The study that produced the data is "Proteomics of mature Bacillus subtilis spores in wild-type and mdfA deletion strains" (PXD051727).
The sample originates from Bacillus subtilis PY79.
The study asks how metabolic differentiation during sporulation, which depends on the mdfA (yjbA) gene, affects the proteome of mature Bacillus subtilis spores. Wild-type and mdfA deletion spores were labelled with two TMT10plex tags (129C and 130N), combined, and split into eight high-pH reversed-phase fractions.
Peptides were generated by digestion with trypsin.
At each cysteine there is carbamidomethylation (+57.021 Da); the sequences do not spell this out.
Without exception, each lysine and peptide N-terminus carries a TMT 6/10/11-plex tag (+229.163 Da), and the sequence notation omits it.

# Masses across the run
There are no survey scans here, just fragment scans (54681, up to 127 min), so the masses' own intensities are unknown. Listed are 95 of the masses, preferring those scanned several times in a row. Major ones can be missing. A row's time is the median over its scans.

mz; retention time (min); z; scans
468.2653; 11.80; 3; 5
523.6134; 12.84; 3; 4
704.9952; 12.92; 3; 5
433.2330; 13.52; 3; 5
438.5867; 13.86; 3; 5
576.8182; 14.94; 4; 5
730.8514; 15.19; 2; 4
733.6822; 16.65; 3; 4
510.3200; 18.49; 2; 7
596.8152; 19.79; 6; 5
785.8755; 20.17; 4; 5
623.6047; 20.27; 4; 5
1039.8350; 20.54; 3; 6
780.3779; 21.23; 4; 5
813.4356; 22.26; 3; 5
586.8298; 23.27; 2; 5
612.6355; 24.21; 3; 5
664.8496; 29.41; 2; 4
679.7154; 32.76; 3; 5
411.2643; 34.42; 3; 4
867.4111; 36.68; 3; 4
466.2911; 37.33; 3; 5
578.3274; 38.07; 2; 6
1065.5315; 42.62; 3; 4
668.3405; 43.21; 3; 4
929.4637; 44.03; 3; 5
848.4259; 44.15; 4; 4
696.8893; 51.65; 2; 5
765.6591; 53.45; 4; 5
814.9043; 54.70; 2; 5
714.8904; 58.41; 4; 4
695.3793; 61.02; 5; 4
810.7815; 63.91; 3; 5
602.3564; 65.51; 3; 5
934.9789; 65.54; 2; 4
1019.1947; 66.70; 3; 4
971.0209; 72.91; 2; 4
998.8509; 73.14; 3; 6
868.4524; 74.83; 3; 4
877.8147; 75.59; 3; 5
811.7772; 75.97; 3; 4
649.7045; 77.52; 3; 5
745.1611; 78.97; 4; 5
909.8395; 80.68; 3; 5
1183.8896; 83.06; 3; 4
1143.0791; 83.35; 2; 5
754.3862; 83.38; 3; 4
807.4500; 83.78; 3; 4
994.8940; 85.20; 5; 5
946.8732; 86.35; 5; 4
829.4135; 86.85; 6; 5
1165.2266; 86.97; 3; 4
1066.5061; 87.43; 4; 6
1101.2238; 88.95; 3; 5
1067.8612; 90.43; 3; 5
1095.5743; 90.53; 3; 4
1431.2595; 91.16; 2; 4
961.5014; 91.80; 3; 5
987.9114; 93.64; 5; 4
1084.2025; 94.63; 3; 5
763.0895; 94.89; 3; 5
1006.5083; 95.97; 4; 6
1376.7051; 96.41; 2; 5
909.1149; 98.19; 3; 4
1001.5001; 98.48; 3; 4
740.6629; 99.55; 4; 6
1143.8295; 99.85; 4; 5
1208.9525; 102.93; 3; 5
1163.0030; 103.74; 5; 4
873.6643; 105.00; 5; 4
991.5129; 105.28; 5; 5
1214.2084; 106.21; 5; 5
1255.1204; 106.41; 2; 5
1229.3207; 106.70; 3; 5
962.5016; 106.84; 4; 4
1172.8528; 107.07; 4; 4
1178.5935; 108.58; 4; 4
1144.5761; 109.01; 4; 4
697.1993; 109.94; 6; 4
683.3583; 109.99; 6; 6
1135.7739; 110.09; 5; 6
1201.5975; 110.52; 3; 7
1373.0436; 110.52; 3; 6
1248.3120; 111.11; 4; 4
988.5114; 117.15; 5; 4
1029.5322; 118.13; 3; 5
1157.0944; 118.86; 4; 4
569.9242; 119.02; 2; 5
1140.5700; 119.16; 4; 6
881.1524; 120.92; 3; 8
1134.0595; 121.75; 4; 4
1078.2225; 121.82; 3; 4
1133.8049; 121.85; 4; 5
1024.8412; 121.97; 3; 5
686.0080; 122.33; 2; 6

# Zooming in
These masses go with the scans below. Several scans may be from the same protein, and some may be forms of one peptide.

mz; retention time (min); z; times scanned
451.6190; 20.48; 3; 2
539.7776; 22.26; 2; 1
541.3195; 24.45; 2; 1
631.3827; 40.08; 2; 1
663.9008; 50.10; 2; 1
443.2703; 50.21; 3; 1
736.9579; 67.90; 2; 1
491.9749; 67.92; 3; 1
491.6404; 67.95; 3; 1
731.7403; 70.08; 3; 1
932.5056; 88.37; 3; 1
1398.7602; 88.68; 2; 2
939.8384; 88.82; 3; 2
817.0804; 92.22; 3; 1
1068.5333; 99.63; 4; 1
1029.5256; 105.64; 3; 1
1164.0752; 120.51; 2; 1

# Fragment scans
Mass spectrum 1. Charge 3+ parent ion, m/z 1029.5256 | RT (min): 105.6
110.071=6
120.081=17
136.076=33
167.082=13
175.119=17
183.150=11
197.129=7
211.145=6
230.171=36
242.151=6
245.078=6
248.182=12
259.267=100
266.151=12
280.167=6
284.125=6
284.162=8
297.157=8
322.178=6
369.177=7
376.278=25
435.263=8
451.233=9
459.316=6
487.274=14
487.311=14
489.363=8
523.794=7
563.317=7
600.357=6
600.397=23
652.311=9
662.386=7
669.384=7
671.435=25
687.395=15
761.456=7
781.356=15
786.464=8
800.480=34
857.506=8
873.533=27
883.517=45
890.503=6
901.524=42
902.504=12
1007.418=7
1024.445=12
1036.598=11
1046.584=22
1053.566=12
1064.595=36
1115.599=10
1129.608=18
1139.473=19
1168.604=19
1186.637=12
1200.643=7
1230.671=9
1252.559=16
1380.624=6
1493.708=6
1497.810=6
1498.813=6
Leading candidate: SGILAETYPSVFVIQLDQDENSFER
P(correct): 99%
Fragment matches: 175.119 (y1); 451.233 (y3); 652.311 (y5); 781.356 (y6); 1024.445 (y8); 1139.473 (y9); 1252.559 (y10); 1380.624 (y11); 1493.708 (y12); 487.311 (b3); 600.397 (b4); 671.435 (b5); 800.480 (b6); 901.524 (b7); 1064.595 (b8); 1007.418 (y8-NH3); 883.517 (b7-H2O); 1046.584 (b8-H2O); 1230.671 (b10-H2O); 459.316 (a3); 873.533 (a7); 1036.598 (a8); 242.151 (IQ internal); 245.078 (DE internal); 266.151 (PSV-H2O internal); 284.162 (PSV internal); 120.081 (imm. F); 136.076 (imm. Y); 230.171 (whole tag)

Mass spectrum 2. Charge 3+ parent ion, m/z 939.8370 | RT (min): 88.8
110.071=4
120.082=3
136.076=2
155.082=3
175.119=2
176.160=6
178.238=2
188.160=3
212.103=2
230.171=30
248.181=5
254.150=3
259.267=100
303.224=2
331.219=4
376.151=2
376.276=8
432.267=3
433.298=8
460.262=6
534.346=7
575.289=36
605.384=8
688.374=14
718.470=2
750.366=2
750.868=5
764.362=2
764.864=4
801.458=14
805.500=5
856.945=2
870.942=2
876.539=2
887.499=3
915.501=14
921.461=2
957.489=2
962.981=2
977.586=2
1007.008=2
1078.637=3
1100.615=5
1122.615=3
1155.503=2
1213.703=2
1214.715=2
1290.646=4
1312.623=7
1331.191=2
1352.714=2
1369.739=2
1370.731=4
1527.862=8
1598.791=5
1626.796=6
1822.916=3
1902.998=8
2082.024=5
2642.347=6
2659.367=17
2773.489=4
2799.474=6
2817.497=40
Leading candidate: TEDILNPYDQSVITTASLATGK and a sodium ion in place of a proton (+21.982 Da), position not fixed by the fragments
P(correct): 90%
Fragment matches: 376.276 (y1); 433.298 (y2); 534.346 (y3); 605.384 (y4); 718.470 (y5); 805.500 (y6); 876.539 (y7); 977.586 (y8); 1078.637 (y9); 1902.998 (y16); 331.219 (b1); 460.262 (b2); 575.289 (b3); 688.374 (b4); 801.458 (b5); 915.501 (b6); 1312.623 (b9); 1626.796 (b12); 1822.916 (b14-H2O); 2082.024 (b17-H2O); 303.224 (a1); 432.267 (a2); 1598.791 (a12); 2817.497 (parent); 136.076 (imm. Y); 230.171 (whole tag)

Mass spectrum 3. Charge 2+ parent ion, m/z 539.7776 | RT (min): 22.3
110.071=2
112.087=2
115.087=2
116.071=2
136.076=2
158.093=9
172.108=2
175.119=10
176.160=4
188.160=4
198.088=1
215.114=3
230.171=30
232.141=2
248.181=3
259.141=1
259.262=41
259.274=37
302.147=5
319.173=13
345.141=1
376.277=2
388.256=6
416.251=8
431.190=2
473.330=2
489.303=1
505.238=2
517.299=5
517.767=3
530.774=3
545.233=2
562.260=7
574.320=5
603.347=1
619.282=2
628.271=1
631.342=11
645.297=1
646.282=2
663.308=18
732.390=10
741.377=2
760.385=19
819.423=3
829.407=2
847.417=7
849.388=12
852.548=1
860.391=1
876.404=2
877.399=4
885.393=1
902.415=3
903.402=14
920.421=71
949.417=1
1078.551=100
Leading candidate: WTGGESGR
P(correct): 99%
Fragment matches: 175.119 (y1); 232.141 (y2); 319.173 (y3); 505.238 (y5); 562.260 (y6); 663.308 (y7); 416.251 (b1); 517.299 (b2); 574.320 (b3); 631.342 (b4); 760.385 (b5); 847.417 (b6); 158.093 (y1-NH3); 215.114 (y2-NH3); 302.147 (y3-NH3); 431.190 (y4-NH3); 545.233 (y6-NH3); 645.297 (y7-H2O); 646.282 (y7-NH3); 829.407 (b6-H2O); 388.256 (a1); 489.303 (a2); 603.347 (a4); 732.390 (a5); 819.423 (a6); 530.774 (parent-H2O++); 1078.551 (parent); 345.141 (TGGE internal); 112.087 (imm. R-NH3); 230.171 (whole tag)

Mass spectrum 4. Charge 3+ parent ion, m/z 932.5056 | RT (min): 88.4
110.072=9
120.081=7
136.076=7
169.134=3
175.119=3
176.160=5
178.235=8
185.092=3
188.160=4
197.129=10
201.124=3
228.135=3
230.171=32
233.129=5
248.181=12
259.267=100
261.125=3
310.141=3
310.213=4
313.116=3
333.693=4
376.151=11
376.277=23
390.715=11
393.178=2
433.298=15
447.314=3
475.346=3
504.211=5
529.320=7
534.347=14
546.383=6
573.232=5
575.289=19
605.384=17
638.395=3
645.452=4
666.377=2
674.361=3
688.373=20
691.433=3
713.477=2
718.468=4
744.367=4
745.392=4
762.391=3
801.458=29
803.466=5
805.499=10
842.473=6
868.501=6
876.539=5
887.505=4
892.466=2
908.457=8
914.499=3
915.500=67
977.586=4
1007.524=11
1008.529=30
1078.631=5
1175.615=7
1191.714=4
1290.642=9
Compared with scan 2, this peptide measures about 21.99 Da lighter. Recurring here: that scan's y2, y3, y4, y5, y6, y7, y8 and y9. Shifted by that mass: scan 2's b9 to 1290.642.
Leading candidate: TEDILNPYDQSVITTASLATGK
P(correct): 99%
Fragment matches: 376.277 (y1); 433.298 (y2); 534.347 (y3); 605.384 (y4); 718.468 (y5); 805.499 (y6); 876.539 (y7); 977.586 (y8); 1078.631 (y9); 1191.714 (y10); 575.289 (b3); 688.373 (b4); 801.458 (b5); 915.500 (b6); 1175.615 (b8); 1290.642 (b9); 887.505 (a6); 201.124 (SL internal); 228.135 (LN internal); 233.129 (PY-CO internal); 261.125 (PY internal); 376.151 (PYD internal); 504.211 (PYDQ internal); 136.076 (imm. Y); 230.171 (whole tag)

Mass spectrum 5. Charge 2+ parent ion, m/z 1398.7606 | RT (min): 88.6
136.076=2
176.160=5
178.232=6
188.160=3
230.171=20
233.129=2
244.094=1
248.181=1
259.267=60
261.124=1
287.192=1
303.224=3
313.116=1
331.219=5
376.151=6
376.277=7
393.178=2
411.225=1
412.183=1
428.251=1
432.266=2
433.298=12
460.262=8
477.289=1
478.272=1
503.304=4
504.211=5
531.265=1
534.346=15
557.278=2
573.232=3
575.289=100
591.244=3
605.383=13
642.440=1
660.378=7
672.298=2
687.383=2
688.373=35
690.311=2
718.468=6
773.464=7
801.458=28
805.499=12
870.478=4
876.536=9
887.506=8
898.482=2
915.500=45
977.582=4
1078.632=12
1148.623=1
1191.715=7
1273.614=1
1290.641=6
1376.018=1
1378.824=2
Leading candidate: TEDILNPYDQSVITTASLATGK as its M+1 isotope
P(correct): 99%
Fragment matches: 376.277 (y1); 433.298 (y2); 534.346 (y3); 605.383 (y4); 718.468 (y5); 805.499 (y6); 876.536 (y7); 977.582 (y8); 1078.632 (y9); 1191.715 (y10); 331.219 (b1); 460.262 (b2); 575.289 (b3); 688.373 (b4); 801.458 (b5); 915.500 (b6); 1290.641 (b9); 557.278 (b3-H2O); 898.482 (b6-NH3); 1273.614 (b9-NH3); 303.224 (a1); 432.266 (a2); 660.378 (a4); 773.464 (a5); 887.506 (a6); 233.129 (PY-CO internal); 244.094 (DQ internal); 261.124 (PY internal); 376.151 (PYD internal); 428.251 (QSVI internal); 504.211 (PYDQ internal); 591.244 (PYDQS internal); 690.311 (PYDQSV internal); 136.076 (imm. Y); 230.171 (whole tag)

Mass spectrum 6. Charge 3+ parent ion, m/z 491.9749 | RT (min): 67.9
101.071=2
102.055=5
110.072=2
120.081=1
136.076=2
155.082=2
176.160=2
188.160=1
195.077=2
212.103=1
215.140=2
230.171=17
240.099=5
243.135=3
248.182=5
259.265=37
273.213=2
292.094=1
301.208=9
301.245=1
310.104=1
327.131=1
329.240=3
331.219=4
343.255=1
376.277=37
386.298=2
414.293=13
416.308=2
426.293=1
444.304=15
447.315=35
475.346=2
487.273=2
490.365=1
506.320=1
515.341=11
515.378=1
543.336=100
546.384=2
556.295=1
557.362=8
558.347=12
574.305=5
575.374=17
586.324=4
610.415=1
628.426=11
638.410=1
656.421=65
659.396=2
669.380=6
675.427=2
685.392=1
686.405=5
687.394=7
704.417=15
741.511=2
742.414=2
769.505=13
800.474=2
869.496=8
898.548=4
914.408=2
Leading candidate: ALEIIEQAK as its M+1 isotope
P(correct): 99%
Fragment matches: 376.277 (y1); 447.315 (y2); 575.374 (y3); 704.417 (y4); 301.208 (b1); 414.293 (b2); 543.336 (b3); 656.421 (b4); 769.505 (b5); 898.548 (b6); 557.362 (y3-H2O); 558.347 (y3-NH3); 686.405 (y4-H2O); 687.394 (y4-NH3); 800.474 (y5-NH3); 638.410 (b4-H2O); 273.213 (a1); 386.298 (a2); 515.341 (a3); 628.426 (a4); 741.511 (a5); 215.140 (LE-CO internal); 243.135 (LE internal); 101.071 (imm. Q); 102.055 (imm. E); 230.171 (whole tag)

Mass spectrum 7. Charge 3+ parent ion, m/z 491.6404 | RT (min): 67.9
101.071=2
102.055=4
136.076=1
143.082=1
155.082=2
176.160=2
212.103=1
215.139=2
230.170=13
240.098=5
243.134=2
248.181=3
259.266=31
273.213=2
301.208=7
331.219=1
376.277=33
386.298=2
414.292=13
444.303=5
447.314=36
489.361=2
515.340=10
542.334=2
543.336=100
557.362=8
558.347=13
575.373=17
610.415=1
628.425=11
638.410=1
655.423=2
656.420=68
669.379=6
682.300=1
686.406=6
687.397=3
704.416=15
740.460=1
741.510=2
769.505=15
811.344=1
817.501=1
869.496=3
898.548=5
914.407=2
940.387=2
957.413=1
Leading candidate: ALEIIEQAK
P(correct): 99%
Fragment matches: 376.277 (y1); 447.314 (y2); 575.373 (y3); 704.416 (y4); 817.501 (y5); 301.208 (b1); 414.292 (b2); 543.336 (b3); 656.420 (b4); 769.505 (b5); 898.548 (b6); 557.362 (y3-H2O); 558.347 (y3-NH3); 686.406 (y4-H2O); 638.410 (b4-H2O); 273.213 (a1); 386.298 (a2); 515.340 (a3); 628.425 (a4); 741.510 (a5); 215.139 (LE-CO internal); 243.134 (LE internal); 101.071 (imm. Q); 102.055 (imm. E); 230.170 (whole tag)

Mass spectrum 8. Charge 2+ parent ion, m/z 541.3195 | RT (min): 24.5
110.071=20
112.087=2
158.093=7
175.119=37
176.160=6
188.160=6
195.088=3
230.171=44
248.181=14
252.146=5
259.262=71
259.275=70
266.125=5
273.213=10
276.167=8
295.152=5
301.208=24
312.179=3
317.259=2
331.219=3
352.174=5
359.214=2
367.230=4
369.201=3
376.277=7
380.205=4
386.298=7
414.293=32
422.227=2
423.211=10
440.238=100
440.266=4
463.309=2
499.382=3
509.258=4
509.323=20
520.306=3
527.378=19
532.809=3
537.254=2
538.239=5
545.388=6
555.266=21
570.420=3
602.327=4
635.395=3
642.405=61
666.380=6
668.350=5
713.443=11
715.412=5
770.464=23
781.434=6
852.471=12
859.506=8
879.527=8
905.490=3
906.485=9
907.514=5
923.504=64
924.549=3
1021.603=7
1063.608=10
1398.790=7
Leading candidate: HIGEIAGR
P(correct): 90%
Fragment matches: 175.119 (y1); 602.327 (y6); 715.412 (y7); 367.230 (b1); 666.380 (b4); 907.514 (b7); 158.093 (y1-NH3); 879.527 (a7); 532.809 (parent-NH3++); 110.071 (imm. H); 112.087 (imm. R-NH3); 230.171 (whole tag)

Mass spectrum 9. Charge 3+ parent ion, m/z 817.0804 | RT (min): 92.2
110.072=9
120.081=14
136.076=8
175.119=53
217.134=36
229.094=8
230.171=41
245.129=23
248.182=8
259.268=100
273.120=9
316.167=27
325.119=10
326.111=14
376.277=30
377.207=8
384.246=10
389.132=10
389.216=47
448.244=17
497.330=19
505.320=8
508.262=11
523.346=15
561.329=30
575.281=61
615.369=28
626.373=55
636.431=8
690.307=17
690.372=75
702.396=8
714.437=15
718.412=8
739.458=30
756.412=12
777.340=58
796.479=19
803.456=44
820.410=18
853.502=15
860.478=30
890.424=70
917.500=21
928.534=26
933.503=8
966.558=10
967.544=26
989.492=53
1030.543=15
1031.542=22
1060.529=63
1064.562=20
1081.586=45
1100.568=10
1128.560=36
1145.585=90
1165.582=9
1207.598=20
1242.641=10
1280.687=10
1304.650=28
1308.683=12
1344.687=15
Leading candidate: M(ox)ALELGGNNPFAVLSDADVDR
P(correct): 99%
Fragment matches: 175.119 (y1); 389.216 (y3); 575.281 (y5); 690.307 (y6); 777.340 (y7); 890.424 (y8); 989.492 (y9); 1060.529 (y10); 1207.598 (y11); 1304.650 (y12); 377.207 (b1); 448.244 (b2); 561.329 (b3); 690.372 (b4); 803.456 (b5); 860.478 (b6); 917.500 (b7); 1031.542 (b8); 1145.585 (b9); 1242.641 (b10); 273.120 (y2-NH3); 384.246 (b2-CH4SO); 497.330 (b3-CH4SO); 626.373 (b4-CH4SO); 739.458 (b5-CH4SO); 796.479 (b6-CH4SO); 853.502 (b7-CH4SO); 967.544 (b8-CH4SO); 1081.586 (b9-CH4SO); 1128.560 (b9-NH3); 217.134 (PF-CO internal); 229.094 (NN internal); 245.129 (PF internal); 316.167 (PFA internal); 389.132 (SDAD internal); 120.081 (imm. F); 230.171 (whole tag)

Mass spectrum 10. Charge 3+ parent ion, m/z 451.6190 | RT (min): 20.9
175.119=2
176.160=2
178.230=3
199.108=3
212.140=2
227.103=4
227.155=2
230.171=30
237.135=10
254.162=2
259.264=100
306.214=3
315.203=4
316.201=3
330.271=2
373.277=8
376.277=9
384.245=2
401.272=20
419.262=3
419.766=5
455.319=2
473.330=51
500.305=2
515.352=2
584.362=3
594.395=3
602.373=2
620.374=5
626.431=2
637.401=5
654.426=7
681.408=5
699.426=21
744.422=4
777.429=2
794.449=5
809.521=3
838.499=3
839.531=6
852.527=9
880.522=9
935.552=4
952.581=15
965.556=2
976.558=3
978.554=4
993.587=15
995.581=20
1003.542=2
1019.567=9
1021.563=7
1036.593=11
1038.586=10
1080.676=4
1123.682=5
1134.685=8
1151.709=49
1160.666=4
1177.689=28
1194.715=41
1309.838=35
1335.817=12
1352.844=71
Leading candidate: unassigned

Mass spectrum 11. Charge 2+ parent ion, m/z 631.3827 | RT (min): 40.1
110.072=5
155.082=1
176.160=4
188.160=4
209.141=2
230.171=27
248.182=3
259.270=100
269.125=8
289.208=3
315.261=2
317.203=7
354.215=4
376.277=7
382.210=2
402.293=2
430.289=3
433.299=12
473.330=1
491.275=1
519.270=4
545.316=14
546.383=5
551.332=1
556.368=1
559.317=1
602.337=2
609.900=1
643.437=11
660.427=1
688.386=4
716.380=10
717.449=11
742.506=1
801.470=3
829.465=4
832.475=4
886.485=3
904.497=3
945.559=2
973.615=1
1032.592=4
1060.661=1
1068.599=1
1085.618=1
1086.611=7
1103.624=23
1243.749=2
Leading candidate: SLDGNLGK
P(correct): 99%
Fragment matches: 376.277 (y1); 433.299 (y2); 546.383 (y3); 660.427 (y4); 717.449 (y5); 832.475 (y6); 945.559 (y7); 317.203 (b1); 430.289 (b2); 545.316 (b3); 602.337 (b4); 716.380 (b5); 829.465 (b6); 886.485 (b7); 289.208 (a1); 402.293 (a2); 688.386 (a5); 801.470 (a6); 230.171 (whole tag)

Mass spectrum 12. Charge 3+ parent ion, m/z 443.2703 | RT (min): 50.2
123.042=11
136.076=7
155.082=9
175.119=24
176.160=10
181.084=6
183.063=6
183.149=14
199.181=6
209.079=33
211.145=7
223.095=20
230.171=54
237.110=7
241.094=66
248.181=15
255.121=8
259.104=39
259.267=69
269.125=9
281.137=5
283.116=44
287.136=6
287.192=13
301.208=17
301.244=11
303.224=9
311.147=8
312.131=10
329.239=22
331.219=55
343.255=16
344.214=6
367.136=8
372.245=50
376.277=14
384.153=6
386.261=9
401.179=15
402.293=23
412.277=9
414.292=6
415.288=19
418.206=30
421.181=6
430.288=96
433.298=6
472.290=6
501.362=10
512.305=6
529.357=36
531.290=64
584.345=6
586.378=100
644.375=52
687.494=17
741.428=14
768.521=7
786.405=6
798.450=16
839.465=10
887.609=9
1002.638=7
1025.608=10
Leading candidate: TVVGPLINER as its M+1 isotope
P(correct): 99%
Fragment matches: 175.119 (y1); 418.206 (y3); 531.290 (y4); 644.375 (y5); 741.428 (y6); 798.450 (y7); 331.219 (b1); 430.288 (b2); 529.357 (b3); 586.378 (b4); 287.136 (y2-NH3); 401.179 (y3-NH3); 412.277 (b2-H2O); 303.224 (a1); 402.293 (a2); 501.362 (a3); 155.082 (GP internal); 183.149 (PL-CO internal); 211.145 (PL internal); 230.171 (whole tag)

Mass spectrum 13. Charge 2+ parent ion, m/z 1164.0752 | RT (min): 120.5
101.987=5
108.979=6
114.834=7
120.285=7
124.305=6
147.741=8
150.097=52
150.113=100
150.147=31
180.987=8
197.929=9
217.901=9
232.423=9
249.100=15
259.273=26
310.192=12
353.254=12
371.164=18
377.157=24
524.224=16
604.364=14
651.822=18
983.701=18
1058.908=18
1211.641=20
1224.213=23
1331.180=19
Leading candidate: no reliable match

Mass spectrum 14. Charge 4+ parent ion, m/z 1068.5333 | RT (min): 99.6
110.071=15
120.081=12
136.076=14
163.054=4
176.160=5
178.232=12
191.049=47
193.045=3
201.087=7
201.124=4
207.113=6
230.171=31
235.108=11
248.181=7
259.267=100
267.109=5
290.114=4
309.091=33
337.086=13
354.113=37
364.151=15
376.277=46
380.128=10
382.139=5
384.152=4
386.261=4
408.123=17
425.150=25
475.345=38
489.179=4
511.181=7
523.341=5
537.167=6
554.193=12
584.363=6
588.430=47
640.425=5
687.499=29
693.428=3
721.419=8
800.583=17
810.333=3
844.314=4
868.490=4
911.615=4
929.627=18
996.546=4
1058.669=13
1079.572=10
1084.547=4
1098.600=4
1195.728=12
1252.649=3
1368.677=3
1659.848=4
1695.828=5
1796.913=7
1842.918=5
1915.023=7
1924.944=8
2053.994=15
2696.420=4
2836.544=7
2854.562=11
Leading candidate: unknown

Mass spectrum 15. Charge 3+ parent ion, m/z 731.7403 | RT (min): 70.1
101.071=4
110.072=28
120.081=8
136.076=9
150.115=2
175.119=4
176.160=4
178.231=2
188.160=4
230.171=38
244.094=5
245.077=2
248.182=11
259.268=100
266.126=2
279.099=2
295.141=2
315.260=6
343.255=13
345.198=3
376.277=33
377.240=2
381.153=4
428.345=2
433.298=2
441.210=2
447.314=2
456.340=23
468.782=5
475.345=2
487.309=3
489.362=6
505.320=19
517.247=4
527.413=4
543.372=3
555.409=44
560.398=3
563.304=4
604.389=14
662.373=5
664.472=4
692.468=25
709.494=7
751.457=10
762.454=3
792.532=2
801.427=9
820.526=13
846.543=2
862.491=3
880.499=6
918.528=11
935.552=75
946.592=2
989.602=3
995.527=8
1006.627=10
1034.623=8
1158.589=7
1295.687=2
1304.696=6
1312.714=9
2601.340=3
Leading candidate: IIVHQDVYDEFVEK as its M+1 isotope
P(correct): 99%
Fragment matches: 376.277 (y1); 505.320 (y2); 604.389 (y3); 751.457 (y4); 880.499 (y5); 995.527 (y6); 1158.589 (y7); 343.255 (b1); 456.340 (b2); 555.409 (b3); 692.468 (b4); 820.526 (b5); 935.552 (b6); 1034.623 (b7); 1312.714 (b9); 487.309 (y2-H2O); 862.491 (y5-H2O); 918.528 (b6-NH3); 1295.687 (b9-NH3); 315.260 (a1); 428.345 (a2); 527.413 (a3); 664.472 (a4); 792.532 (a5); 1006.627 (a7); 244.094 (QD internal); 245.077 (DE internal); 266.126 (HQ internal); 279.099 (YD internal); 381.153 (HQD internal); 101.071 (imm. Q); 110.072 (imm. H); 120.081 (imm. F); 136.076 (imm. Y); 230.171 (whole tag)

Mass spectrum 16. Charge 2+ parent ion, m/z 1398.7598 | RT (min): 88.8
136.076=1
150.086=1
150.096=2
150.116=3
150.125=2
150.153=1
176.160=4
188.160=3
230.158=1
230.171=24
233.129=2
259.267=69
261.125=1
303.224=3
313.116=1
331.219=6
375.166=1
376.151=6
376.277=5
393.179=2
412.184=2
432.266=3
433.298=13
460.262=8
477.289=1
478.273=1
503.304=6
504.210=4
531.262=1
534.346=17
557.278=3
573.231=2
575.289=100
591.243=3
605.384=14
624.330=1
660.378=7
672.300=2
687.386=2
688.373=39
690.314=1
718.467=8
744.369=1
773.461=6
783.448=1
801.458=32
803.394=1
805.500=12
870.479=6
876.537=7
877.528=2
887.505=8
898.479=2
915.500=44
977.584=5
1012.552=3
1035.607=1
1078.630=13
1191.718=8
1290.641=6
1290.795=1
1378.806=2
Leading candidate: TEDILNPYDQSVITTASLATGK as its M+1 isotope
P(correct): 98%
Fragment matches: 376.277 (y1); 433.298 (y2); 534.346 (y3); 605.384 (y4); 718.467 (y5); 805.500 (y6); 876.537 (y7); 977.584 (y8); 1078.630 (y9); 1191.718 (y10); 1290.795 (y11); 331.219 (b1); 460.262 (b2); 575.289 (b3); 688.373 (b4); 801.458 (b5); 915.500 (b6); 1012.552 (b7); 1290.641 (b9); 557.278 (b3-H2O); 783.448 (b5-H2O); 898.479 (b6-NH3); 303.224 (a1); 432.266 (a2); 660.378 (a4); 773.461 (a5); 887.505 (a6); 233.129 (PY-CO internal); 261.125 (PY internal); 375.166 (NPY internal); 376.151 (PYD internal); 504.210 (PYDQ internal); 591.243 (PYDQS internal); 690.314 (PYDQSV internal); 136.076 (imm. Y); 230.171 (whole tag)

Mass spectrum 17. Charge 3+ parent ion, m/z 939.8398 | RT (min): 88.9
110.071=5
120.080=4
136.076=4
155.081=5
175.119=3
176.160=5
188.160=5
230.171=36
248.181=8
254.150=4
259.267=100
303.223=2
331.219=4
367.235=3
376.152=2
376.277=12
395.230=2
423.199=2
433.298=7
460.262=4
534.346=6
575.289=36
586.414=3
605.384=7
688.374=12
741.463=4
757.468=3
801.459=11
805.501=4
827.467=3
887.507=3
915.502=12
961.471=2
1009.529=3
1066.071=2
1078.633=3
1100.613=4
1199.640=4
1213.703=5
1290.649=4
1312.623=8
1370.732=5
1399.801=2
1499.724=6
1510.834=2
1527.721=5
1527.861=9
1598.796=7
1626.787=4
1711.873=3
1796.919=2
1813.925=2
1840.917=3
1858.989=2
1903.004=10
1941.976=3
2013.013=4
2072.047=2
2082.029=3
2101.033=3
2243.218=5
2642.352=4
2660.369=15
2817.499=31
Same neutral mass and time as scan 2, whose b9, b12, y2, y3, y4, y6, y9 and y16 recur. So this is probably the same peptide, although on its own this scan gives no match.
Leading candidate: unassigned

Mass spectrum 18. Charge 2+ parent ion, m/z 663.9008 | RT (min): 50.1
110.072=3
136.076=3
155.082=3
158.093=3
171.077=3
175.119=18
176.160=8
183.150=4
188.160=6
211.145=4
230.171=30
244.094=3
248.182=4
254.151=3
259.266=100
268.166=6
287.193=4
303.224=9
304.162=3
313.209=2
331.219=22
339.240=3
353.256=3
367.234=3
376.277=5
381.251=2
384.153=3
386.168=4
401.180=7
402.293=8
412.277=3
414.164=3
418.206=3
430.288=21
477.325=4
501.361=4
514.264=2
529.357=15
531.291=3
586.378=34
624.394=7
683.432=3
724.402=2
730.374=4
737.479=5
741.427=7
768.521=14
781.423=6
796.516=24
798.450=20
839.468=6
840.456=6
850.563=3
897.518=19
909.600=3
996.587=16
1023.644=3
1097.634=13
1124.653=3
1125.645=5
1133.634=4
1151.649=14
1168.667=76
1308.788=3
Leading candidate: TVVGPLINER
P(correct): 99%
Fragment matches: 175.119 (y1); 304.162 (y2); 418.206 (y3); 531.291 (y4); 741.427 (y6); 798.450 (y7); 897.518 (y8); 996.587 (y9); 331.219 (b1); 430.288 (b2); 529.357 (b3); 586.378 (b4); 683.432 (b5); 796.516 (b6); 909.600 (b7); 1023.644 (b8); 158.093 (y1-NH3); 401.180 (y3-NH3); 514.264 (y4-NH3); 724.402 (y6-NH3); 781.423 (y7-NH3); 412.277 (b2-H2O); 303.224 (a1); 402.293 (a2); 501.361 (a3); 768.521 (a6); 155.082 (GP internal); 183.150 (PL-CO internal); 211.145 (PL internal); 244.094 (NE internal); 254.151 (VGP internal); 268.166 (GPL internal); 367.234 (VGPL internal); 381.251 (GPLI internal); 230.171 (whole tag)

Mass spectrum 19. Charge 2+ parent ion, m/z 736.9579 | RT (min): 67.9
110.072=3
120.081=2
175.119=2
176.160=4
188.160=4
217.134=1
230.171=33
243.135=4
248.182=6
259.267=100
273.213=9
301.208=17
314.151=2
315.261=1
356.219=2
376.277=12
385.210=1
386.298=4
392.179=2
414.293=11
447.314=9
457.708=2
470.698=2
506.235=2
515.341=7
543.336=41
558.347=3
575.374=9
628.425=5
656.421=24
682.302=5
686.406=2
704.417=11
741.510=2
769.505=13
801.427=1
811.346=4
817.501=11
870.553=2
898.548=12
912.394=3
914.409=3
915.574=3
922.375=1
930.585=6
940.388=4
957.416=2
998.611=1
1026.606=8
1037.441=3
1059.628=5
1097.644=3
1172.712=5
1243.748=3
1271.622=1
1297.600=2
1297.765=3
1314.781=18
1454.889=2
The same neutral mass as scan 7, at another charge and at about the same time. Shared peaks include that scan's b4, b5, b6, y1, y2, y3, y4 and y5.
Leading candidate: ALEIIEQAK
P(correct): 99%
Fragment matches: 376.277 (y1); 447.314 (y2); 575.374 (y3); 704.417 (y4); 817.501 (y5); 930.585 (y6); 1059.628 (y7); 1172.712 (y8); 301.208 (b1); 414.293 (b2); 543.336 (b3); 656.421 (b4); 769.505 (b5); 898.548 (b6); 1026.606 (b7); 1097.644 (b8); 558.347 (y3-NH3); 686.406 (y4-H2O); 273.213 (a1); 386.298 (a2); 515.341 (a3); 628.425 (a4); 741.510 (a5); 870.553 (a6); 998.611 (a7); 243.135 (LE internal); 356.219 (LEI internal); 230.171 (whole tag)

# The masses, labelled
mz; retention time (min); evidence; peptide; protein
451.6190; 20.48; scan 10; unlabelled; -
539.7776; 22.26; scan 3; WTGGESGR; aldY
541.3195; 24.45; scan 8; HIGEIAGR; aldY
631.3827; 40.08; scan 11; SLDGNLGK; veg
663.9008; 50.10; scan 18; TVVGPLINER; aldY
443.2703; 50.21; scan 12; TVVGPLINER as its M+1 isotope; aldY
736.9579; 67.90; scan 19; ALEIIEQAK; aldY
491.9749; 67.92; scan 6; ALEIIEQAK as its M+1 isotope; aldY
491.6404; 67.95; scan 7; ALEIIEQAK; aldY
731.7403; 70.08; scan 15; IIVHQDVYDEFVEK as its M+1 isotope; aldY
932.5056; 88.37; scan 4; TEDILNPYDQSVITTASLATGK; aldY
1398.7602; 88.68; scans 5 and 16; TEDILNPYDQSVITTASLATGK as its M+1 isotope; aldY
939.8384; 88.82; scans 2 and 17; TEDILNPYDQSVITTASLATGK with a sodium ion in place of a proton (+21.982 Da) (unlocalised); aldY
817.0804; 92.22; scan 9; M(ox)ALELGGNNPFAVLSDADVDR; aldY
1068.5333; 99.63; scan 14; unlabelled; -
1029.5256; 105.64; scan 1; SGILAETYPSVFVIQLDQDENSFER; veg
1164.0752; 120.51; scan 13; unlabelled; -

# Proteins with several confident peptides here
- Scans 1 and 11: 2 peptides of Protein Veg (veg, P37466). These scans cover residues 11-18 and 35-59 of its 86 residues.
- Scans 2, 3, 4, 5, 6, 7, 8, 9, 12, 15, 16, 18 and 19: 7 peptides of Putative aldehyde dehydrogenase AldY (aldY, P94358). These scans cover residues 15-44, 238-245, 250-270, 293-306, 324-333 and 338-346 of its 485 residues.